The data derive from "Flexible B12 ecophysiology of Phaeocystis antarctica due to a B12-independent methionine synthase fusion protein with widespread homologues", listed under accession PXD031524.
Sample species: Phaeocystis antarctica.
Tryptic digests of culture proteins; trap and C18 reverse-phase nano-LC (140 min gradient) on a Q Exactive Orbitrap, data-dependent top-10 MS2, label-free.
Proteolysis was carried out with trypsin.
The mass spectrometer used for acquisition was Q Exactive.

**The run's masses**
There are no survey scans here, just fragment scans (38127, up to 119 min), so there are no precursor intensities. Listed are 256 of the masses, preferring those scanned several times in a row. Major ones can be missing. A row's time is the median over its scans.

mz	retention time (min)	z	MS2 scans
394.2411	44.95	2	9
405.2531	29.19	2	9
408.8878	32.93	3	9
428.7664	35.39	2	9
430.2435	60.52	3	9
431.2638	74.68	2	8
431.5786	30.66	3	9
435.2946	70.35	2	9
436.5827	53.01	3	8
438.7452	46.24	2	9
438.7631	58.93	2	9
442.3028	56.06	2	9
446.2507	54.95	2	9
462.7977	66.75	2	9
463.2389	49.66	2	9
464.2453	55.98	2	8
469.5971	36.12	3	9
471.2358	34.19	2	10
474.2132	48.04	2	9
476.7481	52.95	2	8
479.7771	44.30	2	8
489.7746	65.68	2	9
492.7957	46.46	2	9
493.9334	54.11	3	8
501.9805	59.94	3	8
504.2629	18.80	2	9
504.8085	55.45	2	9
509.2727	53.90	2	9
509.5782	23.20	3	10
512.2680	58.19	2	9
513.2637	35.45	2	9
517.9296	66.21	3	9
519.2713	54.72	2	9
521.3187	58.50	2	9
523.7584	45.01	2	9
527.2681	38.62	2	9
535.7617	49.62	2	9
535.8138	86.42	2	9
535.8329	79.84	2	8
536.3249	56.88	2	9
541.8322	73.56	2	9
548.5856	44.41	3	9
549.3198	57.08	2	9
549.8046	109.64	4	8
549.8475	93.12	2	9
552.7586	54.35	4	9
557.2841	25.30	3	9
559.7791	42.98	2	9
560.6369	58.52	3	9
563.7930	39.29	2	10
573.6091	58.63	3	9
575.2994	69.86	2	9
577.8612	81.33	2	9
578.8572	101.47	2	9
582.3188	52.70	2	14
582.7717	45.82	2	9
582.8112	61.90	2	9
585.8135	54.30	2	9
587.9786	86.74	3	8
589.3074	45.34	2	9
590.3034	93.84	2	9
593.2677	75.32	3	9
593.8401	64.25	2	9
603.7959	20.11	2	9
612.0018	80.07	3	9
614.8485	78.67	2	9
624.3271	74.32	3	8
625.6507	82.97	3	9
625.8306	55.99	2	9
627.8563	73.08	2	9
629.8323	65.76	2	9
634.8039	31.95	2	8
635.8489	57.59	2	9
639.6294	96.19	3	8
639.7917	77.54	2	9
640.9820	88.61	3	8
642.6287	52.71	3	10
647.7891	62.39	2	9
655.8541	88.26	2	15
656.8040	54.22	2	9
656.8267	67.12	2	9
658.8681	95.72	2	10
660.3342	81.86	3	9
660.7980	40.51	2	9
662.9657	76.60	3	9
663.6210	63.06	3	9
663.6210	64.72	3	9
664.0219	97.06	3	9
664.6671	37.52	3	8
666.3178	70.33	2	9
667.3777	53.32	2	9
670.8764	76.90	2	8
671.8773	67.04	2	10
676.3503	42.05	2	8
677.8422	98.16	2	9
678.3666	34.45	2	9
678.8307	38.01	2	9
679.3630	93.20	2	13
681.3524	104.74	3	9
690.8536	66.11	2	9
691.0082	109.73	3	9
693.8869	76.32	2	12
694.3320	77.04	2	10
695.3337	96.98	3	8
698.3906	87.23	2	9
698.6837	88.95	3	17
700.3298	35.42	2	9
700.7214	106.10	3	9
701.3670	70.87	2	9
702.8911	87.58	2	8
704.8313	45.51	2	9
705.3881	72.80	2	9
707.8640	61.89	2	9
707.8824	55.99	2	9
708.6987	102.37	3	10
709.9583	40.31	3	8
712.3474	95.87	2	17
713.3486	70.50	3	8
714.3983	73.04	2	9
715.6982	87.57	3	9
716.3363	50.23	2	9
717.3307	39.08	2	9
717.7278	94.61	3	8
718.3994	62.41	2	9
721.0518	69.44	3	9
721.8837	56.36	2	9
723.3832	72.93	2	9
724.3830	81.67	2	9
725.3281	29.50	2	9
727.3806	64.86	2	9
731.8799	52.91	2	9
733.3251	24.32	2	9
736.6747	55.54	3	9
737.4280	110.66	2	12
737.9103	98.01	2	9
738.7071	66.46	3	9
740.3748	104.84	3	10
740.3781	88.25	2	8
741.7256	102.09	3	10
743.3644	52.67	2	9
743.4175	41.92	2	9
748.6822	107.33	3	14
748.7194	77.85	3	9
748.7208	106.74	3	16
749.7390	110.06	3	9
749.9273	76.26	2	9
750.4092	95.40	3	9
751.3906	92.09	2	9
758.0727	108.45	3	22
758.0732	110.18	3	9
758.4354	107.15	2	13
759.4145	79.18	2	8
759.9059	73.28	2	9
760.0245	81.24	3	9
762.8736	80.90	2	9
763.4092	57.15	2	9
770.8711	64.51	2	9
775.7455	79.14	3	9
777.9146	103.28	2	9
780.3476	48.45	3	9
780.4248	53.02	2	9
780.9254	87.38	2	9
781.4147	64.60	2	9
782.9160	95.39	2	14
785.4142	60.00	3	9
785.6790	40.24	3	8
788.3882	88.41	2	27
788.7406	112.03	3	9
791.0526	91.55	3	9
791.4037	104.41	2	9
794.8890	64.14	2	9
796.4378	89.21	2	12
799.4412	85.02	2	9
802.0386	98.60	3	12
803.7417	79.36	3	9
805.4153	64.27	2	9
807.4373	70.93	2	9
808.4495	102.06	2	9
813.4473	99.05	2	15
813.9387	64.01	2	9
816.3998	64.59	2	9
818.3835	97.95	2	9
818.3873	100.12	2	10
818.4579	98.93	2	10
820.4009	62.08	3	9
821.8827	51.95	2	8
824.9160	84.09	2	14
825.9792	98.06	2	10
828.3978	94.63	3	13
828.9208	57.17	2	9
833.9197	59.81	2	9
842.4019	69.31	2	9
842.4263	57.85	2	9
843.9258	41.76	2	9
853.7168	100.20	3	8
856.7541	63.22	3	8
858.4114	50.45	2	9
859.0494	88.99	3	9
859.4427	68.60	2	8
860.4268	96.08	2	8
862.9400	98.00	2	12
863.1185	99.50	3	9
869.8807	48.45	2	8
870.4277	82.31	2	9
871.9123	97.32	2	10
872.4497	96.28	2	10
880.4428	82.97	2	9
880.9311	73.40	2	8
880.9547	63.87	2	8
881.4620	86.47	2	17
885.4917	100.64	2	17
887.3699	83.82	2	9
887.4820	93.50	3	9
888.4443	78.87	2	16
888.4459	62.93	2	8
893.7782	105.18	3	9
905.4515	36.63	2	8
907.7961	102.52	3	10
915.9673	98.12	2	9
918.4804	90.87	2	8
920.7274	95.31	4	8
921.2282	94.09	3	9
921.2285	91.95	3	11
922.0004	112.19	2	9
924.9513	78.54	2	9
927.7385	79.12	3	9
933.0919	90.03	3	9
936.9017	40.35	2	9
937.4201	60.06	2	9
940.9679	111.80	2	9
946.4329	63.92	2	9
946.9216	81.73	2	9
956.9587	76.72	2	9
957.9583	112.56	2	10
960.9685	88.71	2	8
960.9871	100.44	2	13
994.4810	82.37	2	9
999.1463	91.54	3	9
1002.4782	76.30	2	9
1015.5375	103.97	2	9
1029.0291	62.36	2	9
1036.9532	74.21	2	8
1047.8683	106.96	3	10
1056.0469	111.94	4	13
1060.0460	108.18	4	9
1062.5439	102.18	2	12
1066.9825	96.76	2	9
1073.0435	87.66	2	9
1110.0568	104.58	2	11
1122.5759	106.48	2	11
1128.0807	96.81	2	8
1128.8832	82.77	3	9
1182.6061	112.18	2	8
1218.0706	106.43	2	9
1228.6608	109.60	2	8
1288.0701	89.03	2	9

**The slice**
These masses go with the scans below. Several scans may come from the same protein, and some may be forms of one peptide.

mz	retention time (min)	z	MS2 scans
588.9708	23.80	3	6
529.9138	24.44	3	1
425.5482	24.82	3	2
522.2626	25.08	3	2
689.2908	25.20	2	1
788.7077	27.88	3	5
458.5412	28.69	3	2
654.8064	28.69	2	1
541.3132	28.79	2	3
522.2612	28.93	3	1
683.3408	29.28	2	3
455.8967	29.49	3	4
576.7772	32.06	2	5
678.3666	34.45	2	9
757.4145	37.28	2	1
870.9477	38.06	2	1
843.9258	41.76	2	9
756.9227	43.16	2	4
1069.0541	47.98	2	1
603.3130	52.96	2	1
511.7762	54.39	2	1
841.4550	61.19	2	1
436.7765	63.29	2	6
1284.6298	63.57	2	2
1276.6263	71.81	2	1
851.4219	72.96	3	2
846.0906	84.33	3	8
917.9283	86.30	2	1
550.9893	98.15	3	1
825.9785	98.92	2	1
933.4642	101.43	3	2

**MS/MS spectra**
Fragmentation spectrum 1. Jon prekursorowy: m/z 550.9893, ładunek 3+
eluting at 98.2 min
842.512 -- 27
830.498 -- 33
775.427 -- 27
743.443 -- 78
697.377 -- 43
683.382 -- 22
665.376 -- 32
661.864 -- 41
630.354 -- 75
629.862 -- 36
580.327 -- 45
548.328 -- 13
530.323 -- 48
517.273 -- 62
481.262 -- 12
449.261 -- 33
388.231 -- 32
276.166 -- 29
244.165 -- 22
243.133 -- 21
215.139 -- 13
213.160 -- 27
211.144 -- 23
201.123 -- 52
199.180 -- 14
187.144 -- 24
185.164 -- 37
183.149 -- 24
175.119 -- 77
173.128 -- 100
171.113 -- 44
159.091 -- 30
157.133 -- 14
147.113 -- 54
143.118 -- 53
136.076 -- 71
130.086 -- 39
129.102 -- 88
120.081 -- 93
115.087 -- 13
Fragment annotation: 175.119 (y1) | 388.231 (y3) | 517.273 (y4) | 630.354 (y5) | 743.443 (y6) | 842.512 (y7) | 201.123 (b2) | 173.128 (a2) | 244.165 (a3)
Top hit: TVAGVNGPLVILENVR, very likely
Source protein: ATPase F1/V1/A1 complex alpha/beta subunit N-terminal domain-containing protein (PANT1444_LOCUS3518, A0A7S0HCX8)

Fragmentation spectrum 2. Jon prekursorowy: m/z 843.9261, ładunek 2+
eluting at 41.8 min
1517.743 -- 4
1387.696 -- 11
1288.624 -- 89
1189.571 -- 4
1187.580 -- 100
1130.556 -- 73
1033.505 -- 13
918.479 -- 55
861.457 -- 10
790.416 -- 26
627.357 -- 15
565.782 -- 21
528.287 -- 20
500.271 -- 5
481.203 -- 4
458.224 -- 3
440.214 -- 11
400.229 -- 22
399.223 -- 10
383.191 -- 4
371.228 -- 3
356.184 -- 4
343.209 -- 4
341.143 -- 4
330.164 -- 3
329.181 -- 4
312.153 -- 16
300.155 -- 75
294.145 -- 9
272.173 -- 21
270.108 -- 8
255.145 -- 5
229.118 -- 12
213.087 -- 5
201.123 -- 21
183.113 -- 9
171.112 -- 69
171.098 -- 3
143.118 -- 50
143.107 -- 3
Fragment annotation: 272.173 (y2) | 400.229 (y4) | 1130.556 (y10) | 565.782 (y10++) | 1187.580 (y11) | 1387.696 (y13) | 300.155 (b3) | 500.271 (b5) | 255.145 (y2-NH3) | 183.113 (int(LS-H2O)) | 201.123 (int(LS)) | 229.118 (int(EV))
Top hit: AEVLSGKESAWEAGPR, very likely
Source protein: Peroxin-5 (PANT1444_LOCUS15671, A0A7S0F2R6)

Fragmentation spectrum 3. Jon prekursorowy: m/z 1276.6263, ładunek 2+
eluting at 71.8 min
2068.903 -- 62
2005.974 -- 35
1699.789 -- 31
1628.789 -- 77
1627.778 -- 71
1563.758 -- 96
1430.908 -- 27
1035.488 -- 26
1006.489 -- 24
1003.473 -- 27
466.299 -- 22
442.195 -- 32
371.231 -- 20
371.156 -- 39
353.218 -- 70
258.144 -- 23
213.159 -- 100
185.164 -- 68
Fragment annotation: 1006.489 (y9) | 1627.778 (y14) | 213.159 (b2) | 1563.758 (y14-CH4SO) | 466.299 (b5-H2O) | 185.164 (a2) | 371.156 (int(PSAD)) | 442.195 (int(PSADA)) | 1628.789 (y14 isotope)
Top hit: VIISAPSADAPMFVM[+15.9949]GVNHTSYTK, toss-up or VIISAPSADAPM[+15.9949]FVMGVNHTSYTK, long shot
Source protein: Glyceraldehyde-3-phosphate dehydrogenase (PANT1444_LOCUS10261, A0A7S0ELY2), if the peptide is right

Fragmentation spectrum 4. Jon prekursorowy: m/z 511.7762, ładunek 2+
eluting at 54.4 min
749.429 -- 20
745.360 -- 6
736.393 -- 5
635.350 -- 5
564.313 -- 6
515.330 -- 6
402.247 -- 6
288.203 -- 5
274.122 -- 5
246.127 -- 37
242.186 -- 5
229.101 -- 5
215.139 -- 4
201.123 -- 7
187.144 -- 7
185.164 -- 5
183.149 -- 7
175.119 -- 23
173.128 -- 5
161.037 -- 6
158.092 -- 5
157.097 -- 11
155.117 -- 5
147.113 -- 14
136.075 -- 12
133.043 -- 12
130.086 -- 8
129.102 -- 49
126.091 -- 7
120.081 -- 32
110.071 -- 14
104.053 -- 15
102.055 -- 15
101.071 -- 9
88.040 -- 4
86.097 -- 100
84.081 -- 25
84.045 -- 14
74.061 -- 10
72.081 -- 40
Fragment annotation: 175.119 (y1) | 288.203 (y2) | 564.313 (y4) | 635.350 (y5) | 736.393 (y6) | 157.097 (b2) | 158.092 (y1-NH3) | 129.102 (a2) | 72.081 (V immonium) | 74.061 (T immonium) | 84.045 (E-H2O immonium) | 86.097 (L/I immonium) | 102.055 (E immonium) | 120.081 (F immonium)
Top hit: GVETAFELR isolated at M+1, likely
Source protein: Uncharacterized protein (PANT1444_LOCUS3422, A0A7S0E4R2), if the peptide is right

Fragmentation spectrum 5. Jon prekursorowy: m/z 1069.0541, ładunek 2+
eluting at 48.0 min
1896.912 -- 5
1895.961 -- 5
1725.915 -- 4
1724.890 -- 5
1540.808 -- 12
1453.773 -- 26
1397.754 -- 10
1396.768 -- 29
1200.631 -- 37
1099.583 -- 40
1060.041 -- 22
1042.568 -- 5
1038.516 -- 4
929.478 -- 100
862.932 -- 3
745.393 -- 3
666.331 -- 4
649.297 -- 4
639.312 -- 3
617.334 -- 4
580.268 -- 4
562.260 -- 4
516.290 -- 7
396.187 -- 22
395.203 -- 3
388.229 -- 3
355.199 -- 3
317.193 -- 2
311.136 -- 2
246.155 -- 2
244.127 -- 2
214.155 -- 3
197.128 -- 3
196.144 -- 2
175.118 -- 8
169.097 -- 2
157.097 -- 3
Fragment annotation: 175.118 (y1) | 246.155 (y2) | 317.193 (y3) | 388.229 (y4) | 516.290 (y6) | 617.334 (y7) | 745.393 (y9) | 929.478 (y11) | 1042.568 (y12) | 1099.583 (y13) | 1200.631 (y14) | 1453.773 (y17) | 1540.808 (y18) | 1724.890 (y20) | 1895.961 (y23) | 1038.516 (b12) | 395.203 (b5-H2O) | 396.187 (b5-NH3) | 580.268 (b7-NH3) | 214.155 (a2) | 1060.041 (prec-H2O++) | 197.128 (int(PV)) | 355.199 (int(GPVT))
Top hit: QLGGGPSSGPVTGLPSGATGAAAAR, near certain
Source protein: SAM domain-containing protein (PANT1444_LOCUS18438, A0A7S0NCY1)

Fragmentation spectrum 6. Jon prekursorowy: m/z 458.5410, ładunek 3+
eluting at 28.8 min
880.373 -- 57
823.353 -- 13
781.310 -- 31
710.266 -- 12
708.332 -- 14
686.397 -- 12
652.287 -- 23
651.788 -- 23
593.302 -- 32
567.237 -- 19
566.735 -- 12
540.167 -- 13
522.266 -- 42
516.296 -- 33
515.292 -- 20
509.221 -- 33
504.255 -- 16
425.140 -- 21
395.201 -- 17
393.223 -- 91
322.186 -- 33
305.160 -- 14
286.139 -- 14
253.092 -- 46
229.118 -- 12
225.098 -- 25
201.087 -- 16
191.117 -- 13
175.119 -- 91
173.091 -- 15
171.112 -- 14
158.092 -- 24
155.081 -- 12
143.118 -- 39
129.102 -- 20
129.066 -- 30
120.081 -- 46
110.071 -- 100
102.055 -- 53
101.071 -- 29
Fragment annotation: 175.119 (y1) | 322.186 (y2) | 393.223 (y3) | 522.266 (y4) | 593.302 (y5) | 708.332 (y6) | 823.353 (y7) | 880.373 (y8) | 509.221 (y9++) | 566.735 (y10++) | 651.788 (y12++) | 129.066 (b2) | 781.310 (b8) | 158.092 (y1-NH3) | 305.160 (y2-NH3) | 504.255 (y4-H2O) | 101.071 (a2) | 143.118 (int(GI-CO)) | 171.112 (int(GI)) | 173.091 (int(AE-CO)) | 201.087 (int(AE)) | 225.098 (int(DH-CO)) | 229.118 (int(ID)) | 253.092 (int(DH)) | 286.139 (int(GID)) | 425.140 (int(DHGD)) | 102.055 (E immonium) | 110.071 (H immonium) | 120.081 (F immonium) | 652.287 (y12++ isotope)
Top hit: AGIDHGDDAEAFR, near certain
Source protein: CCT-beta (PANT1444_LOCUS19259, A0A7S0NE50)

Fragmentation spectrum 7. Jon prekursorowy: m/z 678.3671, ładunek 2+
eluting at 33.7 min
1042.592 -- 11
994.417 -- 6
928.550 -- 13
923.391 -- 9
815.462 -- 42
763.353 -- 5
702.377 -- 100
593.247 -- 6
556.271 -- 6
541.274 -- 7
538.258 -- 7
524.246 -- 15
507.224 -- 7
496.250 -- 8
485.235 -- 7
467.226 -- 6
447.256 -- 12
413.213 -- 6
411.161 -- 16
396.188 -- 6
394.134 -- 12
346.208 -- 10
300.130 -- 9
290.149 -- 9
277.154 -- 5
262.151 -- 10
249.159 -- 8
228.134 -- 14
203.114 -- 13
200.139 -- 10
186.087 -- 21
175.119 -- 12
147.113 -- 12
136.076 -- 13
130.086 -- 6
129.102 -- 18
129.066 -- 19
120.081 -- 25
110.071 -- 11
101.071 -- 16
Fragment annotation: 147.113 (y1) | 346.208 (y4) | 447.256 (y5) | 702.377 (y8) | 815.462 (y9) | 928.550 (y10) | 1042.592 (y11) | 129.066 (b2) | 186.087 (b3) | 541.274 (b6) | 129.102 (y1-H2O) | 130.086 (y1-NH3) | 200.139 (y2-H2O) | 411.161 (b5-NH3) | 524.246 (b6-NH3) | 101.071 (a2) | 228.134 (int(NI)) | 300.130 (int(GQN)) | 413.213 (int(GQNI)) | 485.235 (int(PSATGA))
Top hit: GAGQNIIPSATGAAK, near certain
Source protein: Glyceraldehyde-3-phosphate dehydrogenase (PANT1444_LOCUS10261, A0A7S0ELY2)

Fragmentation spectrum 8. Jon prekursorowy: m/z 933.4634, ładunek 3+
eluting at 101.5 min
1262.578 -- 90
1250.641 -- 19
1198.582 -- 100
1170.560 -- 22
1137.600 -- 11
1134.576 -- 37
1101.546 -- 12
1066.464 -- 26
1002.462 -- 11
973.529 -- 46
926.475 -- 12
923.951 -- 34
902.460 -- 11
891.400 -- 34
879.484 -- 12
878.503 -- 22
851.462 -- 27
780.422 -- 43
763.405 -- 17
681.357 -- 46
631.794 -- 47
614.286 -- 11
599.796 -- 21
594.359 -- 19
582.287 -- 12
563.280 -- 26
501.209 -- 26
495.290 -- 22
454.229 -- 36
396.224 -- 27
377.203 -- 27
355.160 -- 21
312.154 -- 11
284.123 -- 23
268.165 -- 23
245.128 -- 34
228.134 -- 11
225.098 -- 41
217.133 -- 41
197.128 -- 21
Fragment annotation: 1066.464 (y8) | 1262.578 (y10) | 631.794 (y10++) | 284.123 (b3) | 355.160 (b4) | 454.229 (b5) | 582.287 (b6) | 681.357 (b7) | 780.422 (b8) | 851.462 (b9) | 1002.462 (y8-CH4SO) | 1198.582 (y10-CH4SO) | 599.796 (y10-CH4SO++) | 763.405 (b8-NH3) | 268.165 (int(PAV)) | 312.154 (int(PVD)) | 396.224 (int(PAVQ)) | 495.290 (int(PAVQV)) | 594.359 (int(PAVQVV))
Top hit: ADPAVQVVAVNDPFIPVDYM[+15.9949]AYM[+15.9949]LK, very likely
Source protein: Glyceraldehyde-3-phosphate dehydrogenase (PANT1444_LOCUS2241, A0A7S0E1T7)

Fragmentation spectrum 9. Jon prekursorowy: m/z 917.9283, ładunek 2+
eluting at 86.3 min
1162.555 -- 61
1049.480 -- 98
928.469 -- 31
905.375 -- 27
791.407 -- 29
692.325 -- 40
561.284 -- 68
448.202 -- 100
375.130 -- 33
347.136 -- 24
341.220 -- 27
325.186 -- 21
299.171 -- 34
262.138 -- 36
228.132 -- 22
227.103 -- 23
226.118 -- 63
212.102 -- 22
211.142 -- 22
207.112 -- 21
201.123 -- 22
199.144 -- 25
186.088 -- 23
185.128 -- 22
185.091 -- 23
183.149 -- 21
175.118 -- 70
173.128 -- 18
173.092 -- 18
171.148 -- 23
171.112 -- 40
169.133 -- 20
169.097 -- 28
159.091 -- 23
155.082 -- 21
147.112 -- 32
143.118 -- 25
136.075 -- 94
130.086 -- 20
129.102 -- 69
Fragment annotation: 147.112 (y1) | 262.138 (y2) | 448.202 (y4) | 561.284 (y5) | 692.325 (y6) | 1049.480 (y9) | 1162.555 (y10) | 171.112 (b2) | 299.171 (b3) | 129.102 (y1-H2O) | 130.086 (y1-NH3) | 143.118 (a2) | 186.088 (int(GQ)) | 375.130 (int(C[+57.0215]DV))
Top hit: LGQC[+57.0215]DVIEEVMIGEDK, near certain
Source protein: CCT-beta (PANT1444_LOCUS19259, A0A7S0NE50)

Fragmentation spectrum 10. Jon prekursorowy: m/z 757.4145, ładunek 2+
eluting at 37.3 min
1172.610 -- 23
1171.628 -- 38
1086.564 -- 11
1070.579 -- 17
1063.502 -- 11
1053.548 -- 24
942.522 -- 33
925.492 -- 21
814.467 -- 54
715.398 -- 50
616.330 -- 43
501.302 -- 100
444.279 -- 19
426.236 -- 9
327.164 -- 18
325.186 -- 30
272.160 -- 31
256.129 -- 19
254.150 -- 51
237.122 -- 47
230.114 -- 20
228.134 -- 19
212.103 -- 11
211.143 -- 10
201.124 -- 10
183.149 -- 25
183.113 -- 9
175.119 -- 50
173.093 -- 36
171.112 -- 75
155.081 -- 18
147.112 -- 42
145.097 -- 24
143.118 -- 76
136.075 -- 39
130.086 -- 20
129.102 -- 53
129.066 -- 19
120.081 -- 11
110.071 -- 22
Fragment annotation: 147.112 (y1) | 444.279 (y4) | 501.302 (y5) | 616.330 (y6) | 715.398 (y7) | 814.467 (y8) | 942.522 (y9) | 1070.579 (y10) | 1171.628 (y11) | 171.112 (b2) | 272.160 (b3) | 129.102 (y1-H2O) | 130.086 (y1-NH3) | 925.492 (y9-NH3) | 1053.548 (y10-NH3) | 254.150 (b3-H2O) | 325.186 (b4-H2O) | 426.236 (b5-H2O) | 143.118 (a2) | 145.097 (int(TA-CO)) | 155.081 (int(GP)) | 173.093 (int(TA)) | 183.113 (int(VT-H2O)) | 201.124 (int(VT)) | 212.103 (int(TQ-H2O)) | 228.134 (int(QV)) | 230.114 (int(TQ))
Top hit: AVTATQQVVDGPSIK, near certain
Source protein: Glyceraldehyde-3-phosphate dehydrogenase (PANT1444_LOCUS2241, A0A7S0E1T7)

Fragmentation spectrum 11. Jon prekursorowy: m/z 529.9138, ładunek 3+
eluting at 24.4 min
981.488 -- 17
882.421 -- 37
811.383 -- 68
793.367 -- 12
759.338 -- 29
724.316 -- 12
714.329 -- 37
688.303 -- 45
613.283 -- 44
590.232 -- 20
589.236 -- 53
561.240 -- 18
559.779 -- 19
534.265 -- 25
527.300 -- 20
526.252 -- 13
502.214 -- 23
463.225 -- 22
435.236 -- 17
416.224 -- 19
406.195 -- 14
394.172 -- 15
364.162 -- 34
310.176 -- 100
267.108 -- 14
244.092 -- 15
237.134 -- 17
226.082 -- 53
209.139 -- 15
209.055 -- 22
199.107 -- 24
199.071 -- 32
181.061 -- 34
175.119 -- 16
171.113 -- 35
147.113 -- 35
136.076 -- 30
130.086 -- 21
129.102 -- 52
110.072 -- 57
Fragment annotation: 147.113 (y1) | 310.176 (y2) | 526.252 (y4) | 613.283 (y5) | 714.329 (y6) | 811.383 (y7) | 406.195 (y7++) | 882.421 (y8) | 981.488 (y9) | 559.779 (y10++) | 244.092 (b2) | 129.102 (y1-H2O) | 130.086 (y1-NH3) | 793.367 (y7-H2O) | 226.082 (b2-H2O) | 589.236 (b5-H2O) | 688.303 (b6-H2O) | 759.338 (b7-H2O) | 171.113 (int(VA)) | 199.107 (int(PT)) | 209.139 (int(HV-CO)) | 237.134 (int(HV)) | 267.108 (int(EH)) | 364.162 (int(PEH)) | 502.214 (int(PTSTD)) | 534.265 (int(PEHVA)) | 110.072 (H immonium) | 136.076 (Y immonium)
Top hit: ENPEHVAPTSTDYK, near certain
Source protein: Large ribosomal subunit protein uL18 C-terminal eukaryotes domain-containing protein (PANT1444_LOCUS8845, A0A7S0EHJ8)

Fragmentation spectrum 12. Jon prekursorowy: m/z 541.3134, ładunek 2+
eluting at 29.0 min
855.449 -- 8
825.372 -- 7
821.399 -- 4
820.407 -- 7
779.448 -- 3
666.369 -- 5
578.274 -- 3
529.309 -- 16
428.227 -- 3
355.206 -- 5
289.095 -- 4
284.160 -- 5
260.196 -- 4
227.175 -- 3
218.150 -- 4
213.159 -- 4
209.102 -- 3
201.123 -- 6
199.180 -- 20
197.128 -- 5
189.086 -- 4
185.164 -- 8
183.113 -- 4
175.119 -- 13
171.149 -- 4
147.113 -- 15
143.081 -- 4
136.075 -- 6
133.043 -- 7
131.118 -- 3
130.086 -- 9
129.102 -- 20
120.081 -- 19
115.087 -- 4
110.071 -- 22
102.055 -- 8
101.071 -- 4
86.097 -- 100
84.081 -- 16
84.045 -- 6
Fragment annotation: 147.113 (y1) | 218.150 (y2) | 355.206 (y3) | 855.449 (y7) | 428.227 (y7++) | 227.175 (b2) | 129.102 (y1-H2O) | 130.086 (y1-NH3) | 201.123 (y2-NH3) | 199.180 (a2) | 185.164 (int(IV-CO)) | 209.102 (int(HA)) | 213.159 (int(IV)) | 289.095 (int(C[+57.0215]Q)) | 84.045 (Q-NH3 immonium) | 84.081 (K-NH3 immonium) | 86.097 (L/I immonium) | 101.071 (Q immonium) | 110.071 (H immonium) | 133.043 (C(cam) immonium)
Top hit: IIC[+57.0215]QIVHAK, near certain
Source protein: Large ribosomal subunit protein uL18 C-terminal eukaryotes domain-containing protein (PANT1444_LOCUS8845, A0A7S0EHJ8)

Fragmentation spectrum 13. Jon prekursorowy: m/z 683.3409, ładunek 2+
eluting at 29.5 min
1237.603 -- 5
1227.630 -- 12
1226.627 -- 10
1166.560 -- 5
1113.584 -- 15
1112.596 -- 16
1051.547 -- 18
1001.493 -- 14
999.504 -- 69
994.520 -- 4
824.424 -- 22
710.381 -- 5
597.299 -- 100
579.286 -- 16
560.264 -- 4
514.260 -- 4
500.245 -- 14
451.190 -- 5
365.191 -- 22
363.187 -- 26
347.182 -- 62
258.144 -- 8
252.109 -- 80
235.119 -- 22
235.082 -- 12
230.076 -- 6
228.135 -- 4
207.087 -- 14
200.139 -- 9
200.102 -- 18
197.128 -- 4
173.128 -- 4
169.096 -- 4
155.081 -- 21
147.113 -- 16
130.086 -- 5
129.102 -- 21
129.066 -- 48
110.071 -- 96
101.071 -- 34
Fragment annotation: 147.113 (y1) | 363.187 (y3) | 500.245 (y4) | 597.299 (y5) | 710.381 (y6) | 824.424 (y7) | 994.520 (y9) | 1051.547 (y10) | 1237.603 (y12) | 129.066 (b2) | 200.102 (b3) | 129.102 (y1-H2O) | 130.086 (y1-NH3) | 258.144 (y2-H2O) | 579.286 (y5-H2O) | 101.071 (a2) | 200.139 (int(LN-CO)) | 228.135 (int(LN)) | 230.076 (int(DGG)) | 235.119 (int(PH)) | 451.190 (int(PHSE)) | 110.071 (H immonium)
Top hit: GAADGGLNIPHSEK, near certain
Source protein: Large ribosomal subunit protein uL18 C-terminal eukaryotes domain-containing protein (PANT1444_LOCUS8845, A0A7S0EHJ8)

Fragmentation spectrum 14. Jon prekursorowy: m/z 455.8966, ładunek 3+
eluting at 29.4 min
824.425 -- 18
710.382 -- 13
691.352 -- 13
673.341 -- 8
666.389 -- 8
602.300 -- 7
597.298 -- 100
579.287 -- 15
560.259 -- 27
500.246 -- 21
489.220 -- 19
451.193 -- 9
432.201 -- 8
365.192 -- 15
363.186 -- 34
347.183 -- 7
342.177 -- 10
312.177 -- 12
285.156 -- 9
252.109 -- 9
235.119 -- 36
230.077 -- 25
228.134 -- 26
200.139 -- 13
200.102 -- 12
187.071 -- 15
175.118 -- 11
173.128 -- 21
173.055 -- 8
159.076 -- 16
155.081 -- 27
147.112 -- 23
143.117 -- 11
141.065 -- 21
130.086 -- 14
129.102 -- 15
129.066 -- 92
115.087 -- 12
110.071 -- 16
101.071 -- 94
The same neutral mass as scan 13, in a different charge state and at about the same time. The peaks in common include scan 13's b2, b3, y1, y3, y4, y5, y6 and y7.
Fragment annotation: 147.112 (y1) | 363.186 (y3) | 500.246 (y4) | 597.298 (y5) | 710.382 (y6) | 824.425 (y7) | 129.066 (b2) | 200.102 (b3) | 129.102 (y1-H2O) | 130.086 (y1-NH3) | 579.287 (y5-H2O) | 347.183 (y6-NH3++) | 101.071 (a2) | 159.076 (int(AD-CO)) | 173.055 (int(DG)) | 187.071 (int(AD)) | 200.139 (int(LN-CO)) | 228.134 (int(LN)) | 230.077 (int(DGG)) | 235.119 (int(PH)) | 285.156 (int(GLN)) | 342.177 (int(GGLN)) | 451.193 (int(PHSE)) | 110.071 (H immonium)
Top hit: GAADGGLNIPHSEK, near certain
Source protein: Large ribosomal subunit protein uL18 C-terminal eukaryotes domain-containing protein (PANT1444_LOCUS8845, A0A7S0EHJ8)

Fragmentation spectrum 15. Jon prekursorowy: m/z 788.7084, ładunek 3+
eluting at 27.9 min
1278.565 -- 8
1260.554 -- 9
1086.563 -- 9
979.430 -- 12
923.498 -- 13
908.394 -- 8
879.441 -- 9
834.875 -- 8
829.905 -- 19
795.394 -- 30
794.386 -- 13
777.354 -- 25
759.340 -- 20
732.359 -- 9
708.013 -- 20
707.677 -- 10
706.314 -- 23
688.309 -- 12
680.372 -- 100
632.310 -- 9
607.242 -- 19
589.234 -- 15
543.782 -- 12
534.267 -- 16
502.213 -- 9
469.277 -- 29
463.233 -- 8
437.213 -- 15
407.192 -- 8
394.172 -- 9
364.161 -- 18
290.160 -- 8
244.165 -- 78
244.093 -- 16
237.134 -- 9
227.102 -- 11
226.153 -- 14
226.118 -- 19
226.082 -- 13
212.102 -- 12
Against scan 11, the neutral mass is about 776.38 Da heavier. Shared peaks include that scan's b2. Shifted by that mass, divided by the ion's charge: scan 11's y1 to 923.498 (y8 here), y2 to 1086.563 (y9 here), y7++ to 794.386 (y14++ here).
Fragment annotation: 244.165 (y2) | 469.277 (y4) | 680.372 (y6) | 795.394 (y7) | 923.498 (y8) | 1086.563 (y9) | 543.782 (y9++) | 794.386 (y14++) | 829.905 (y15++) | 879.441 (y16++) | 707.677 (y19+++) | 244.093 (b2) | 607.242 (b5) | 706.314 (b6) | 777.354 (b7) | 1278.565 (b12) | 226.153 (y2-H2O) | 226.082 (b2-H2O) | 589.234 (b5-H2O) | 688.309 (b6-H2O) | 759.340 (b7-H2O) | 1260.554 (b12-H2O) | 212.102 (int(NP)) | 226.118 (int(PQ)) | 227.102 (int(PE)) | 237.134 (int(HV)) | 364.161 (int(PEH)) | 407.192 (int(DYK)) | 437.213 (int(EHVA)) | 463.233 (int(PEHV)) | 502.213 (int(PTSTD)) | 534.267 (int(PEHVA)) | 708.013 (y19+++ isotope)
Top hit: ENPEHVAPTSTDYKDPNPQPK, near certain
Source protein: Large ribosomal subunit protein uL18 C-terminal eukaryotes domain-containing protein (PANT1444_LOCUS8845, A0A7S0EHJ8)

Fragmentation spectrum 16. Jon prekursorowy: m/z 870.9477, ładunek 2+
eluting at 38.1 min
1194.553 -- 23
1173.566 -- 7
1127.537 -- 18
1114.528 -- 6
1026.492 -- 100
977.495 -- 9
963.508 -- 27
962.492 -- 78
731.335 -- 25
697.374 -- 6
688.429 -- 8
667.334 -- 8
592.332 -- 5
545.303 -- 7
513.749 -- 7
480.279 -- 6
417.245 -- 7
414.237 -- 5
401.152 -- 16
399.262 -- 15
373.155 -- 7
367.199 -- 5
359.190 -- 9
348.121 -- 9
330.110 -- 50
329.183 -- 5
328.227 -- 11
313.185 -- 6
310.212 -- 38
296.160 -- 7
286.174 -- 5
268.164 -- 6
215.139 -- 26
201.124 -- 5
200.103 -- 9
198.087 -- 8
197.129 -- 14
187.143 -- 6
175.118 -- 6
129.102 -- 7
Fragment annotation: nothing assigned
Top hit: unassigned

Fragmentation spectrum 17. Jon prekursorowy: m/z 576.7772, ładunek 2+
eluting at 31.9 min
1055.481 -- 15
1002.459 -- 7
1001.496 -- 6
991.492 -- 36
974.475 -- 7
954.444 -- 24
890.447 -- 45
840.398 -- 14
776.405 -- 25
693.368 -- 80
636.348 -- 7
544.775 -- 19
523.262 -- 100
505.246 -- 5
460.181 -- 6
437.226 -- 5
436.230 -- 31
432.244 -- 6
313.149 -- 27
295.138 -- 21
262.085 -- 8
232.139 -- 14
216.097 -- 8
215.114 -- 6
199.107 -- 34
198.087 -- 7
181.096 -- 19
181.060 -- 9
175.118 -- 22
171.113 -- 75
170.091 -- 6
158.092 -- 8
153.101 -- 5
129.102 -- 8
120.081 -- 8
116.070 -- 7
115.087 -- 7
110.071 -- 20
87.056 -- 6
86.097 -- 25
Fragment annotation: 175.118 (y1) | 232.139 (y2) | 436.230 (y4) | 523.262 (y5) | 636.348 (y6) | 693.368 (y7) | 840.398 (y8) | 954.444 (y9) | 1055.481 (y10) | 199.107 (b2) | 313.149 (b3) | 460.181 (b4) | 158.092 (y1-NH3) | 215.114 (y2-NH3) | 505.246 (y5-H2O) | 776.405 (y8-CH4SO) | 890.447 (y9-CH4SO) | 991.492 (y10-CH4SO) | 181.096 (b2-H2O) | 295.138 (b3-H2O) | 171.113 (a2) | 544.775 (prec-CH4SO++) | 198.087 (int(TN-H2O)) | 216.097 (int(TN)) | 262.085 (int(NM[+15.9949])) | 86.097 (L/I immonium) | 87.056 (N immonium) | 120.081 (F immonium)
Top hit: PTNM[+15.9949]GISGFGR, near certain
Source protein: Glyceraldehyde-3-phosphate dehydrogenase (PANT1444_LOCUS10261, A0A7S0ELY2)

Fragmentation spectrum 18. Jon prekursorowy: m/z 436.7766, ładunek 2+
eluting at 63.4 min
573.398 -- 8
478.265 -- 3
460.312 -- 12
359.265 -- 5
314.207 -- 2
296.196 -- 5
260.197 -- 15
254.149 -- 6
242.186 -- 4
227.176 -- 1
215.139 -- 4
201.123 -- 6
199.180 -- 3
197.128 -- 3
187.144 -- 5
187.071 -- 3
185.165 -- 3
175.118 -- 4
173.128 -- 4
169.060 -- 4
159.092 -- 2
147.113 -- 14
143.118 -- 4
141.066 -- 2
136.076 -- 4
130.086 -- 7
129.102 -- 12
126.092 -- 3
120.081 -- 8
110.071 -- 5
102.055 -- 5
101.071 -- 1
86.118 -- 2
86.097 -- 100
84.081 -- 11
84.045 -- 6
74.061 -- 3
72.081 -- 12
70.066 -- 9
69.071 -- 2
Fragment annotation: 147.113 (y1) | 260.197 (y2) | 359.265 (y3) | 460.312 (y4) | 573.398 (y5) | 187.071 (b2) | 129.102 (y1-H2O) | 130.086 (y1-NH3) | 242.186 (y2-H2O) | 169.060 (b2-H2O) | 173.128 (int(TV-CO)) | 187.144 (int(LT-CO)) | 197.128 (int(LT-H2O)) | 199.180 (int(LL-CO)) | 201.123 (int(TV)) | 215.139 (int(LT)) | 227.176 (int(LL)) | 296.196 (int(LTV-H2O)) | 314.207 (int(LTV)) | 72.081 (V immonium) | 74.061 (T immonium) | 84.081 (K-NH3 immonium) | 86.097 (L/I immonium)
Top hit: ADLLTVLK, near certain
Source protein: Uncharacterized protein (PANT1444_LOCUS1808, A0A7S0E0H7)

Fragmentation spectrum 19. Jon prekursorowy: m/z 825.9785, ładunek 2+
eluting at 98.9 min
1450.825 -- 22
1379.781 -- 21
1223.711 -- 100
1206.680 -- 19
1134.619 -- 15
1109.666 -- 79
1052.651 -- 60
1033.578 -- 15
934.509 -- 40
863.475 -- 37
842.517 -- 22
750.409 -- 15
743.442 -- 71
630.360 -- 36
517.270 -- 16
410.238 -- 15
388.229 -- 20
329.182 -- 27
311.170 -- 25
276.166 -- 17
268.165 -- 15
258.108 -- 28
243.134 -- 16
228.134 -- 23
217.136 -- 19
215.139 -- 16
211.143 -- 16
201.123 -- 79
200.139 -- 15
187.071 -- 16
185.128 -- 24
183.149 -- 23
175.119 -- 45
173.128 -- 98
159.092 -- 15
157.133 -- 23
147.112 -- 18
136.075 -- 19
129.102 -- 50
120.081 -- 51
Same neutral mass as scan 1, in a different charge state. Recurring here: that scan's b2, y1, y3, y4, y5, y6 and y7.
Fragment annotation: 175.119 (y1) | 388.229 (y3) | 517.270 (y4) | 630.360 (y5) | 743.442 (y6) | 842.517 (y7) | 1052.651 (y9) | 1109.666 (y10) | 1223.711 (y11) | 1450.825 (y14) | 201.123 (b2) | 329.182 (b4) | 1206.680 (y11-NH3) | 311.170 (b4-H2O) | 410.238 (b5-H2O) | 173.128 (a2) | 183.149 (int(PL-CO)) | 211.143 (int(PL)) | 215.139 (int(LE-CO)) | 228.134 (int(VAG)) | 243.134 (int(LE)) | 268.165 (int(GPL))
Top hit: TVAGVNGPLVILENVR, near certain
Source protein: ATPase F1/V1/A1 complex alpha/beta subunit N-terminal domain-containing protein (PANT1444_LOCUS3518, A0A7S0HCX8)

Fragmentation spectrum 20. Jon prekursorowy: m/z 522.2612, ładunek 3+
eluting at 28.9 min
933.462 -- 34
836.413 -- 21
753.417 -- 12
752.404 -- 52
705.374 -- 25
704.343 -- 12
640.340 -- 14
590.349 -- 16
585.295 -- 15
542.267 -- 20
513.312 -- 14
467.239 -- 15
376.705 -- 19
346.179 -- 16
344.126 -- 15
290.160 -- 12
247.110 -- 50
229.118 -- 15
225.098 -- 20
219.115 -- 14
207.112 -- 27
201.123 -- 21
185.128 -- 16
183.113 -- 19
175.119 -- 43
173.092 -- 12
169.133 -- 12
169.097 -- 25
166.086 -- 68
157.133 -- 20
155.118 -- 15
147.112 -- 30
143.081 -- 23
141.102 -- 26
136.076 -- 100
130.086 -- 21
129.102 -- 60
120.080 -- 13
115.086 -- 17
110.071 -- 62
Fragment annotation: 147.112 (y1) | 590.349 (y5) | 705.374 (y6) | 836.413 (y7) | 933.462 (y8) | 467.239 (y8++) | 247.110 (b2) | 346.179 (b3) | 129.102 (y1-H2O) | 130.086 (y1-NH3) | 183.113 (b2-CH4SO) | 219.115 (a2) | 344.126 (int(PMD))
Top hit: VM[+15.9949]VANTPMDTDKVK, near certain
Source protein: CCT-beta (PANT1444_LOCUS19259, A0A7S0NE50)

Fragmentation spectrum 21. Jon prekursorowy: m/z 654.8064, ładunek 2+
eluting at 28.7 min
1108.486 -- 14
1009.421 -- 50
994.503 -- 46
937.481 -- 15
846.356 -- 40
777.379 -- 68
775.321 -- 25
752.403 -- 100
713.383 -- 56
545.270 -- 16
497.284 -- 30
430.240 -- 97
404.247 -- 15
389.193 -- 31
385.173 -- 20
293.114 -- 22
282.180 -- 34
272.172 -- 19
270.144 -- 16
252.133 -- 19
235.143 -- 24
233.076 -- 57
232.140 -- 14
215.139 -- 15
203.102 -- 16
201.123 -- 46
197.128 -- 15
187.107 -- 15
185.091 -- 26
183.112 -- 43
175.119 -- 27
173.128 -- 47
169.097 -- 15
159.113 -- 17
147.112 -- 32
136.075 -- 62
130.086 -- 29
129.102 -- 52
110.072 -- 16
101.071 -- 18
Fragment annotation: 175.119 (y1) | 232.140 (y2) | 430.240 (y4) | 545.270 (y5) | 775.321 (y7) | 846.356 (y8) | 1009.421 (y9) | 1108.486 (y10) | 201.123 (b2) | 183.112 (b2-H2O) | 282.180 (b3-H2O) | 173.128 (a2) | 136.075 (Y immonium)
Top hit: VTVYADDDPTGR, near certain
Source protein: Uncharacterized protein (PANT1444_LOCUS10906, A0A7S0EPN9)

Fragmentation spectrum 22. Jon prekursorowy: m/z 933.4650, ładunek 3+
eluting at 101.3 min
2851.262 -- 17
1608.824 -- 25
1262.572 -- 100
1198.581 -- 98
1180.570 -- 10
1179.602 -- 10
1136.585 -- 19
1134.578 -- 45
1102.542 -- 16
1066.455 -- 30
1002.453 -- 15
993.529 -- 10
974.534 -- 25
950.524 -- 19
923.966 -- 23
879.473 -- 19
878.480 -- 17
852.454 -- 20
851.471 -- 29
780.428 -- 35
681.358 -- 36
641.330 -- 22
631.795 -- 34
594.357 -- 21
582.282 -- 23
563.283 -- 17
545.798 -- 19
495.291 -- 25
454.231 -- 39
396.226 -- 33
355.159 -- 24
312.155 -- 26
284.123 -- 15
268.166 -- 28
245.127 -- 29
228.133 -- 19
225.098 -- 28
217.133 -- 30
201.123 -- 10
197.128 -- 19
The same precursor as scan 8 and at about the same time. Recurring here: that scan's b5, b6, b7, b8, b9, y8, y10 and y10++.
Fragment annotation: 641.330 (y5) | 1066.455 (y8) | 1262.572 (y10) | 631.795 (y10++) | 284.123 (b3) | 355.159 (b4) | 454.231 (b5) | 582.282 (b6) | 681.358 (b7) | 780.428 (b8) | 851.471 (b9) | 950.524 (b10) | 1179.602 (b12) | 1002.453 (y8-CH4SO) | 1198.581 (y10-CH4SO) | 268.166 (int(PAV)) | 312.155 (int(PVD)) | 396.226 (int(PAVQ)) | 495.291 (int(PAVQV)) | 594.357 (int(PAVQVV))
Top hit: ADPAVQVVAVNDPFIPVDYM[+15.9949]AYM[+15.9949]LK, near certain
Source protein: Glyceraldehyde-3-phosphate dehydrogenase (PANT1444_LOCUS2241, A0A7S0E1T7)

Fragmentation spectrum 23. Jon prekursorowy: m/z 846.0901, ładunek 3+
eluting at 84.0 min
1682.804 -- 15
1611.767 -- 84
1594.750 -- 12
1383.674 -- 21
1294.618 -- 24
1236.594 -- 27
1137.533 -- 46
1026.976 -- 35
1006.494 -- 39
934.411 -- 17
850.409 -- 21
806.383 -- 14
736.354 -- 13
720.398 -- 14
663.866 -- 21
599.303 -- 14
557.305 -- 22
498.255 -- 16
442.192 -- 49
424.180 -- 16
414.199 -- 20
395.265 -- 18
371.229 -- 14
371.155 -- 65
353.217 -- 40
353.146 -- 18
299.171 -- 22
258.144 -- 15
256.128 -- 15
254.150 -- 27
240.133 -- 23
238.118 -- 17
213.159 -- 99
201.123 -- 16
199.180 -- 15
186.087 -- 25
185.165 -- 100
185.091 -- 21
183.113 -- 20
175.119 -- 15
Fragment annotation: 498.255 (y4) | 599.303 (y5) | 736.354 (y6) | 850.409 (y7) | 1006.494 (y9) | 1137.533 (y10) | 1236.594 (y11) | 1383.674 (y12) | 1611.767 (y14) | 806.383 (y14++) | 1682.804 (y15) | 1026.976 (y19++) | 213.159 (b2) | 1594.750 (y14-NH3) | 395.265 (b4-H2O) | 185.165 (a2) | 183.113 (int(IS-H2O)) | 185.091 (int(PS)) | 201.123 (int(IS)) | 238.118 (int(SAP-H2O)) | 256.128 (int(SAP)) | 371.155 (int(PSAD)) | 442.192 (int(PSADA))
Top hit: VIISAPSADAPMFVMGVNHTSYTK, near certain
Source protein: Glyceraldehyde-3-phosphate dehydrogenase (PANT1444_LOCUS10261, A0A7S0ELY2)

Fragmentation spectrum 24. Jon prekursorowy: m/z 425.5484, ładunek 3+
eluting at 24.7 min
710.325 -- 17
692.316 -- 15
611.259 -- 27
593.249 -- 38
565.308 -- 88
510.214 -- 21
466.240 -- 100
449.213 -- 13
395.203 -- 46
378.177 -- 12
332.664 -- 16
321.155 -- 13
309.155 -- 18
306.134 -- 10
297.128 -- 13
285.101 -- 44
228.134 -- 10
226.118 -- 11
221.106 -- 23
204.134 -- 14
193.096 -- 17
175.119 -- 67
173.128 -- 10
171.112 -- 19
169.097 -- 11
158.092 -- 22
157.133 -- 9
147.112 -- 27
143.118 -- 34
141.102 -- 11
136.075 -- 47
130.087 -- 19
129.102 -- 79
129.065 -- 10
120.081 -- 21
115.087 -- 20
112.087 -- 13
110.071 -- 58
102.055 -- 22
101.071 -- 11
Fragment annotation: 175.119 (y1) | 395.203 (y3) | 466.240 (y4) | 565.308 (y5) | 285.101 (b2) | 510.214 (b4) | 611.259 (b5) | 306.134 (b5++) | 710.325 (b6) | 158.092 (y1-NH3) | 321.155 (y2-NH3) | 378.177 (y3-NH3) | 449.213 (y4-NH3) | 593.249 (b5-H2O) | 297.128 (b5-H2O++) | 692.316 (b6-H2O) | 129.065 (int(AG)) | 143.118 (int(VA-CO)) | 171.112 (int(VA)) | 226.118 (int(PQ)) | 228.134 (int(VAG)) | 101.071 (Q immonium) | 110.071 (H immonium) | 112.087 (R-NH3 immonium) | 136.075 (Y immonium)
Top hit: M[+15.9949]HPQTVVAGYR, near certain
Source protein: CCT-beta (PANT1444_LOCUS19259, A0A7S0NE50)

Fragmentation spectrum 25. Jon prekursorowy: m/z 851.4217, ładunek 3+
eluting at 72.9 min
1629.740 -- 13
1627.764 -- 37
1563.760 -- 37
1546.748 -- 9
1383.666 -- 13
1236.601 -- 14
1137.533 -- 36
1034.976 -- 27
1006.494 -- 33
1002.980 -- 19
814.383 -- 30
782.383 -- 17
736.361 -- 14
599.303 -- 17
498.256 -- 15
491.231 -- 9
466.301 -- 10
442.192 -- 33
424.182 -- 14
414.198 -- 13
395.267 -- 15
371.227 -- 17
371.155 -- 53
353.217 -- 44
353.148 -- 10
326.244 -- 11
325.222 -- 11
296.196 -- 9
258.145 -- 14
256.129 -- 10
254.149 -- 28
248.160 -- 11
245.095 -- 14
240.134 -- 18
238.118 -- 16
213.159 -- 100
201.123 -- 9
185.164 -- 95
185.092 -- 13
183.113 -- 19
Compared with scan 23, the neutral mass is about 15.99 Da heavier. The peaks in common include that scan's b2, y4, y5, y6, y9, y10, y11 and y12. Shifted by that mass, divided by the ion's charge: scan 23's y14 to 1627.764, y14++ to 814.383, y19++ to 1034.976.
Fragment annotation: 248.160 (y2) | 498.256 (y4) | 599.303 (y5) | 736.361 (y6) | 1006.494 (y9) | 1137.533 (y10) | 1236.601 (y11) | 1383.666 (y12) | 1627.764 (y14) | 814.383 (y14++) | 1034.976 (y19++) | 213.159 (b2) | 326.244 (b3) | 1563.760 (y14-CH4SO) | 782.383 (y14-CH4SO++) | 1002.980 (y19-CH4SO++) | 395.267 (b4-H2O) | 466.301 (b5-H2O) | 185.164 (a2) | 183.113 (int(IS-H2O)) | 185.092 (int(PS)) | 201.123 (int(IS)) | 238.118 (int(SAP-H2O)) | 245.095 (int(PM[+15.9949])) | 256.129 (int(SAP)) | 371.155 (int(PSAD)) | 442.192 (int(PSADA)) | 491.231 (int(PM[+15.9949]FV))
Top hit: VIISAPSADAPM[+15.9949]FVMGVNHTSYTK, near certain
Source protein: Glyceraldehyde-3-phosphate dehydrogenase (PANT1444_LOCUS10261, A0A7S0ELY2)

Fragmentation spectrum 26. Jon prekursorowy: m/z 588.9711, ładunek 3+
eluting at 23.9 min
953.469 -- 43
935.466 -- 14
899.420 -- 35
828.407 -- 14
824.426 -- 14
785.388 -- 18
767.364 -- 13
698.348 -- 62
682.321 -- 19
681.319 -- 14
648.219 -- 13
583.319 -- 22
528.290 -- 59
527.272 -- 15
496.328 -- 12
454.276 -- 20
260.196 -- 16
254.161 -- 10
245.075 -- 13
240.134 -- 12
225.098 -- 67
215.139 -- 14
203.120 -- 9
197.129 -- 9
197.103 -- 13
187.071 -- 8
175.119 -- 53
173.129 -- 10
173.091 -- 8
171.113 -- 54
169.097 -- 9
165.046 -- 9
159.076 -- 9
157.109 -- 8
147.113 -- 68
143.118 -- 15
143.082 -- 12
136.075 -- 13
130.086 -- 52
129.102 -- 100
Fragment annotation: 147.113 (y1) | 260.196 (y2) | 496.328 (y4) | 254.161 (b2) | 454.276 (b4) | 583.319 (b5) | 698.348 (b6) | 785.388 (b7) | 899.420 (b8) | 129.102 (y1-H2O) | 130.086 (y1-NH3) | 681.319 (b6-NH3) | 767.364 (b7-H2O)
Top hit: RPTVEDSNQQNHVLK, near certain
Source protein: Arf-GAP domain-containing protein (PANT1444_LOCUS21368, A0A7S0I5R3)

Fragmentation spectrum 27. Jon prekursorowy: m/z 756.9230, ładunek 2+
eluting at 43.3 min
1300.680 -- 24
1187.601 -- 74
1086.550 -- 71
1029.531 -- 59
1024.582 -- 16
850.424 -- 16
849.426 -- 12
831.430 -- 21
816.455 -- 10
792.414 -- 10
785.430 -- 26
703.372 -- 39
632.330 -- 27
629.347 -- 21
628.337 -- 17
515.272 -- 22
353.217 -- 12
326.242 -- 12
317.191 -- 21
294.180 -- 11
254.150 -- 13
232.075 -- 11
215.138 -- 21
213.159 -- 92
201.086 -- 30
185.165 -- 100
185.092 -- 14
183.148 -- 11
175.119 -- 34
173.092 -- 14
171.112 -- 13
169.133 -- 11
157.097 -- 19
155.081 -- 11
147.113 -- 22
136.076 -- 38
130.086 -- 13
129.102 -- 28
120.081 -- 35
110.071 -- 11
Fragment annotation: 175.119 (y1) | 317.191 (y3) | 632.330 (y6) | 703.372 (y7) | 831.430 (y8) | 1029.531 (y10) | 515.272 (y10++) | 1086.550 (y11) | 1187.601 (y12) | 1300.680 (y13) | 213.159 (b2) | 326.242 (b3) | 185.165 (a2) | 155.081 (int(GP)) | 173.092 (int(EA-CO)) | 201.086 (int(EA)) | 215.138 (int(IT))
Top hit: VIITGPTQASVEAAR, near certain
Source protein: Agenet-like domain-containing protein (PANT1444_LOCUS15111, A0A7S0HT21)

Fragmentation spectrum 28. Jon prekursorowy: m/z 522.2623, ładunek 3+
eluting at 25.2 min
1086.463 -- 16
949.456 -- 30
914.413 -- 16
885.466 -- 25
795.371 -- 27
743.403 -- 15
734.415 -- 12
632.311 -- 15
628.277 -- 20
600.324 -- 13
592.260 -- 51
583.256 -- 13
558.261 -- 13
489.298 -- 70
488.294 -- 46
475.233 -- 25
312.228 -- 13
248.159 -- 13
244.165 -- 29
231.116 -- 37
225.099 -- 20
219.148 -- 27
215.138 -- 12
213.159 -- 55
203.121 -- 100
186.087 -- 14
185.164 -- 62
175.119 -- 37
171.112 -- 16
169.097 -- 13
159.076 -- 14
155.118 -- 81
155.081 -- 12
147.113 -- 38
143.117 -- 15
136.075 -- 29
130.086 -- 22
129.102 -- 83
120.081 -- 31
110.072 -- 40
Fragment annotation: 147.113 (y1) | 489.298 (y4) | 949.456 (y8) | 475.233 (y8++) | 231.116 (b2) | 129.102 (y1-H2O) | 130.086 (y1-NH3) | 885.466 (y8-CH4SO) | 203.121 (a2)
Top hit: VMVANTPM[+15.9949]DTDKVK, very likely
Source protein: CCT-beta (PANT1444_LOCUS19259, A0A7S0NE50)

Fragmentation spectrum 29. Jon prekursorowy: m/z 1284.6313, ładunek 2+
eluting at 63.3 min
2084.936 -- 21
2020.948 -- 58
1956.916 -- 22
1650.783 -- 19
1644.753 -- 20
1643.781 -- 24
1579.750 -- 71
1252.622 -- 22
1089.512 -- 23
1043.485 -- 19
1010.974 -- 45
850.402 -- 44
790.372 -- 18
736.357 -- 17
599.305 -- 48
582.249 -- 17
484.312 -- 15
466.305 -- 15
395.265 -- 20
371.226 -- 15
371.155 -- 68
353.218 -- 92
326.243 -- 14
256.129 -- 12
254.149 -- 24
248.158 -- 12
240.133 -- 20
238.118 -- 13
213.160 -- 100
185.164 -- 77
Relative to scan 25, this peptide measures about 16.00 Da heavier. Shared peaks include that scan's b2, b3, y2, y5 and y6. Moved by the same mass: scan 25's y11 to 1252.622, y14 to 1643.781.
Fragment annotation: 248.158 (y2) | 599.305 (y5) | 736.357 (y6) | 850.402 (y7) | 1252.622 (y11) | 1643.781 (y14) | 2084.936 (y19) | 213.160 (b2) | 326.243 (b3) | 484.312 (b5) | 1579.750 (y14-CH4SO) | 1650.783 (y15-CH4SO) | 2020.948 (y19-CH4SO) | 395.265 (b4-H2O) | 466.305 (b5-H2O) | 185.164 (a2) | 238.118 (int(SAP-H2O)) | 256.129 (int(SAP)) | 371.155 (int(PSAD))
Top hit: VIISAPSADAPM[+15.9949]FVM[+15.9949]GVNHTSYTK, very likely
Source protein: Glyceraldehyde-3-phosphate dehydrogenase (PANT1444_LOCUS10261, A0A7S0ELY2)

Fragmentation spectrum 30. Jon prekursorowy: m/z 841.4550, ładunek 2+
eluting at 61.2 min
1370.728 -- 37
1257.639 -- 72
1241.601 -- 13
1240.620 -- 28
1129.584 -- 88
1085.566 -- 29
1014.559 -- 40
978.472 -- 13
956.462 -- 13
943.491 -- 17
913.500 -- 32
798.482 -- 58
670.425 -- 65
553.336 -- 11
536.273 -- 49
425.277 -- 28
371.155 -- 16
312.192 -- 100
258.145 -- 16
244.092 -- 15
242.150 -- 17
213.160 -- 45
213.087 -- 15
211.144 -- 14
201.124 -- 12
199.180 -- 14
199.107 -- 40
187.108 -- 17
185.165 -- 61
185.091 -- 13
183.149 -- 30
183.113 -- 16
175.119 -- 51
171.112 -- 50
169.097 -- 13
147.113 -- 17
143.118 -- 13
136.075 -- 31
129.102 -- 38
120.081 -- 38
Fragment annotation: 175.119 (y1) | 670.425 (y6) | 798.482 (y7) | 1014.559 (y9) | 1129.584 (y10) | 1257.639 (y11) | 1370.728 (y12) | 199.107 (b2) | 312.192 (b3) | 425.277 (b4) | 553.336 (b5) | 1240.620 (y11-NH3) | 171.112 (a2) | 183.113 (int(SI-H2O)) | 183.149 (int(PL-CO)) | 185.091 (int(PS)) | 185.165 (int(IV-CO)) | 201.124 (int(SI)) | 211.144 (int(PL)) | 213.160 (int(IV)) | 242.150 (int(LQ)) | 244.092 (int(QD))
Top hit: TPLLQDTDQPSIVVR, very likely
Source protein: DNA topoisomerase 2 (PANT1444_LOCUS8463, A0A7S0EHF5)

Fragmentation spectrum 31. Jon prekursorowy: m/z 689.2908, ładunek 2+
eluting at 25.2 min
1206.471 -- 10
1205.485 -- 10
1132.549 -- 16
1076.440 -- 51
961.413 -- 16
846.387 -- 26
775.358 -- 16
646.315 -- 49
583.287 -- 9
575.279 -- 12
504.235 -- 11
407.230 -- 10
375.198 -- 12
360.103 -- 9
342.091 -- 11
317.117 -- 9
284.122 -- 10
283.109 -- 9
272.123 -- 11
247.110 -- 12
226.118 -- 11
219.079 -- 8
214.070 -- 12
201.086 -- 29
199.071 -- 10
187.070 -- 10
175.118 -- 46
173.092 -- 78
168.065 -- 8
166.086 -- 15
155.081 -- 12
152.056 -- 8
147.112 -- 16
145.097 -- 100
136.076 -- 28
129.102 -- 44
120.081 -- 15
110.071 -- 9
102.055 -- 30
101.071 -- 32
Fragment annotation: 175.118 (y1) | 375.198 (y3) | 504.235 (y4) | 575.279 (y5) | 646.315 (y6) | 775.358 (y7) | 846.387 (y8) | 961.413 (y9) | 1076.440 (y10) | 1205.485 (y11) | 173.092 (b2) | 155.081 (b2-H2O) | 284.122 (b3-H2O) | 145.097 (a2) | 187.070 (int(DA)) | 201.086 (int(AE)) | 272.123 (int(AEA)) | 342.091 (int(EDD-H2O)) | 360.103 (int(EDD)) | 102.055 (E immonium)
Top hit: TAEDDAEAAEAER, near certain
Source protein: Uncharacterized protein (PANT1444_LOCUS18076, A0A7S0HYA9)

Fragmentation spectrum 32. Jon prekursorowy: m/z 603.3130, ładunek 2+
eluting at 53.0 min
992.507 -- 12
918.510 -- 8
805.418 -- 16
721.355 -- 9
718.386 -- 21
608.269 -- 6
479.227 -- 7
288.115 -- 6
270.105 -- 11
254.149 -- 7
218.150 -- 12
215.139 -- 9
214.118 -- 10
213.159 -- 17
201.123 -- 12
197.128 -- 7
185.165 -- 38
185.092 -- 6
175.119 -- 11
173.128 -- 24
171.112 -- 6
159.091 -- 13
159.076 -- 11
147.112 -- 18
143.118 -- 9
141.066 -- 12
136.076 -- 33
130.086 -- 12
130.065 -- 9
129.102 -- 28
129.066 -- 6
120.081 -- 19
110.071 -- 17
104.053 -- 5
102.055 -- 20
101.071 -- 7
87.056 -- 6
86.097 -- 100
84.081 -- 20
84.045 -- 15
Fragment annotation: 175.119 (y1) | 718.386 (y6) | 805.418 (y7) | 918.510 (y8) | 159.076 (b2) | 288.115 (b3) | 141.066 (b2-H2O) | 270.105 (b3-H2O) | 84.045 (E-H2O immonium) | 86.097 (L/I immonium) | 102.055 (E immonium) | 120.081 (F immonium)
Top hit: ASELSPEVFAR, near certain
Source protein: Uncharacterized protein (PANT1444_LOCUS10575, A0A7S0HII1)
Likely also present: VIASLLETC[+57.0215]AK, 2+, precursor 602.83. Ions: 147.112 (y1) | 213.159 (b2) | 218.150 (y2) | 479.227 (y4) | 608.269 (y5) | 721.355 (y6) | 992.507 (y9)

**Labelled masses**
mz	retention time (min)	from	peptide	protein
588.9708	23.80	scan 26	RPTVEDSNQQNHVLK	Arf-GAP domain-containing protein (A0A7S0I5R3)
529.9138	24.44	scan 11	ENPEHVAPTSTDYK	Large ribosomal subunit protein uL18 C-terminal eukaryotes domain-containing protein (A0A7S0EHJ8)
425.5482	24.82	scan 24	M[+15.9949]HPQTVVAGYR	CCT-beta (A0A7S0NE50)
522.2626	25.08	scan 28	VMVANTPM[+15.9949]DTDKVK	CCT-beta (A0A7S0NE50)
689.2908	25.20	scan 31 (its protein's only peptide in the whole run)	TAEDDAEAAEAER	Uncharacterized protein (A0A7S0HYA9) (rests on one peptide)
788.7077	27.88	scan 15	ENPEHVAPTSTDYKDPNPQPK	Large ribosomal subunit protein uL18 C-terminal eukaryotes domain-containing protein (A0A7S0EHJ8)
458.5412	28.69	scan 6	AGIDHGDDAEAFR	CCT-beta (A0A7S0NE50)
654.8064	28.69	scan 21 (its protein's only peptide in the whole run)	VTVYADDDPTGR	Uncharacterized protein (A0A7S0EPN9) (rests on one peptide)
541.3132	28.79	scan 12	IIC[+57.0215]QIVHAK	Large ribosomal subunit protein uL18 C-terminal eukaryotes domain-containing protein (A0A7S0EHJ8)
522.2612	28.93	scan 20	VM[+15.9949]VANTPMDTDKVK	CCT-beta (A0A7S0NE50)
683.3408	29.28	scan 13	GAADGGLNIPHSEK	Large ribosomal subunit protein uL18 C-terminal eukaryotes domain-containing protein (A0A7S0EHJ8)
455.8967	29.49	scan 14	GAADGGLNIPHSEK	Large ribosomal subunit protein uL18 C-terminal eukaryotes domain-containing protein (A0A7S0EHJ8)
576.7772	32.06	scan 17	PTNM[+15.9949]GISGFGR	Glyceraldehyde-3-phosphate dehydrogenase (A0A7S0ELY2)
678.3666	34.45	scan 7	GAGQNIIPSATGAAK	Glyceraldehyde-3-phosphate dehydrogenase (A0A7S0ELY2)
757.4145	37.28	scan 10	AVTATQQVVDGPSIK	Glyceraldehyde-3-phosphate dehydrogenase (A0A7S0E1T7)
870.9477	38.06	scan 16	unlabelled	-
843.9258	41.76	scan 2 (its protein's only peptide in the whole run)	AEVLSGKESAWEAGPR	Peroxin-5 (A0A7S0F2R6) (rests on one peptide)
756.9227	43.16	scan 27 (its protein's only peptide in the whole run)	VIITGPTQASVEAAR	Agenet-like domain-containing protein (A0A7S0HT21) (rests on one peptide)
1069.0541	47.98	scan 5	QLGGGPSSGPVTGLPSGATGAAAAR	SAM domain-containing protein (A0A7S0NCY1)
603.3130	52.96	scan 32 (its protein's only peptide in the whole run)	ASELSPEVFAR	Uncharacterized protein (A0A7S0HII1) (rests on one peptide)
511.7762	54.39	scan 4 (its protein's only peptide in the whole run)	GVETAFELR isolated at M+1 (uncertain)	Uncharacterized protein (A0A7S0E4R2), if the peptide is right (rests on one peptide)
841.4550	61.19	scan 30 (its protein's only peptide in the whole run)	TPLLQDTDQPSIVVR	DNA topoisomerase 2 (A0A7S0EHF5) (rests on one peptide)
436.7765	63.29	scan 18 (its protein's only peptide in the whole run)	ADLLTVLK	Uncharacterized protein (A0A7S0E0H7) (rests on one peptide)
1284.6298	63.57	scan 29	VIISAPSADAPM[+15.9949]FVM[+15.9949]GVNHTSYTK	Glyceraldehyde-3-phosphate dehydrogenase (A0A7S0ELY2)
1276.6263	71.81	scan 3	VIISAPSADAPMFVM[+15.9949]GVNHTSYTK (only a guess)	Glyceraldehyde-3-phosphate dehydrogenase (A0A7S0ELY2), if the peptide is right
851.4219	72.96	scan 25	VIISAPSADAPM[+15.9949]FVMGVNHTSYTK	Glyceraldehyde-3-phosphate dehydrogenase (A0A7S0ELY2)
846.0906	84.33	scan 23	VIISAPSADAPMFVMGVNHTSYTK	Glyceraldehyde-3-phosphate dehydrogenase (A0A7S0ELY2)
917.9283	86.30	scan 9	LGQC[+57.0215]DVIEEVMIGEDK	CCT-beta (A0A7S0NE50)
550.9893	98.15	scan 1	TVAGVNGPLVILENVR	ATPase F1/V1/A1 complex alpha/beta subunit N-terminal domain-containing protein (A0A7S0HCX8)
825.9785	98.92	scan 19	TVAGVNGPLVILENVR	ATPase F1/V1/A1 complex alpha/beta subunit N-terminal domain-containing protein (A0A7S0HCX8)
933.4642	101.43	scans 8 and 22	ADPAVQVVAVNDPFIPVDYM[+15.9949]AYM[+15.9949]LK	Glyceraldehyde-3-phosphate dehydrogenase (A0A7S0E1T7)

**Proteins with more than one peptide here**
- Scans 6, 9, 20, 24 and 28: 4 peptides of CCT-beta (PANT1444_LOCUS19259, A0A7S0NE50). These scans cover residues 121-131, 144-156, 238-251 and 344-359 of its 532 residues.
- Scans 7, 17, 23, 25 and 29: 3 peptides of Glyceraldehyde-3-phosphate dehydrogenase (PANT1444_LOCUS10261, A0A7S0ELY2). These scans cover residues 2-12, 121-144 and 203-217 of its 339 residues. Scan 3 may belong here too.
- Scans 8, 10 and 22: 2 peptides of Glyceraldehyde-3-phosphate dehydrogenase (PANT1444_LOCUS2241, A0A7S0E1T7). These scans cover residues 23-47 and 178-192 of its 330 residues.
- Scans 11, 12, 13, 14 and 15: 4 peptides of Large ribosomal subunit protein uL18 C-terminal eukaryotes domain-containing protein (PANT1444_LOCUS8845, A0A7S0EHJ8). These scans cover residues 60-68, 164-177 and 248-268 of its 304 residues.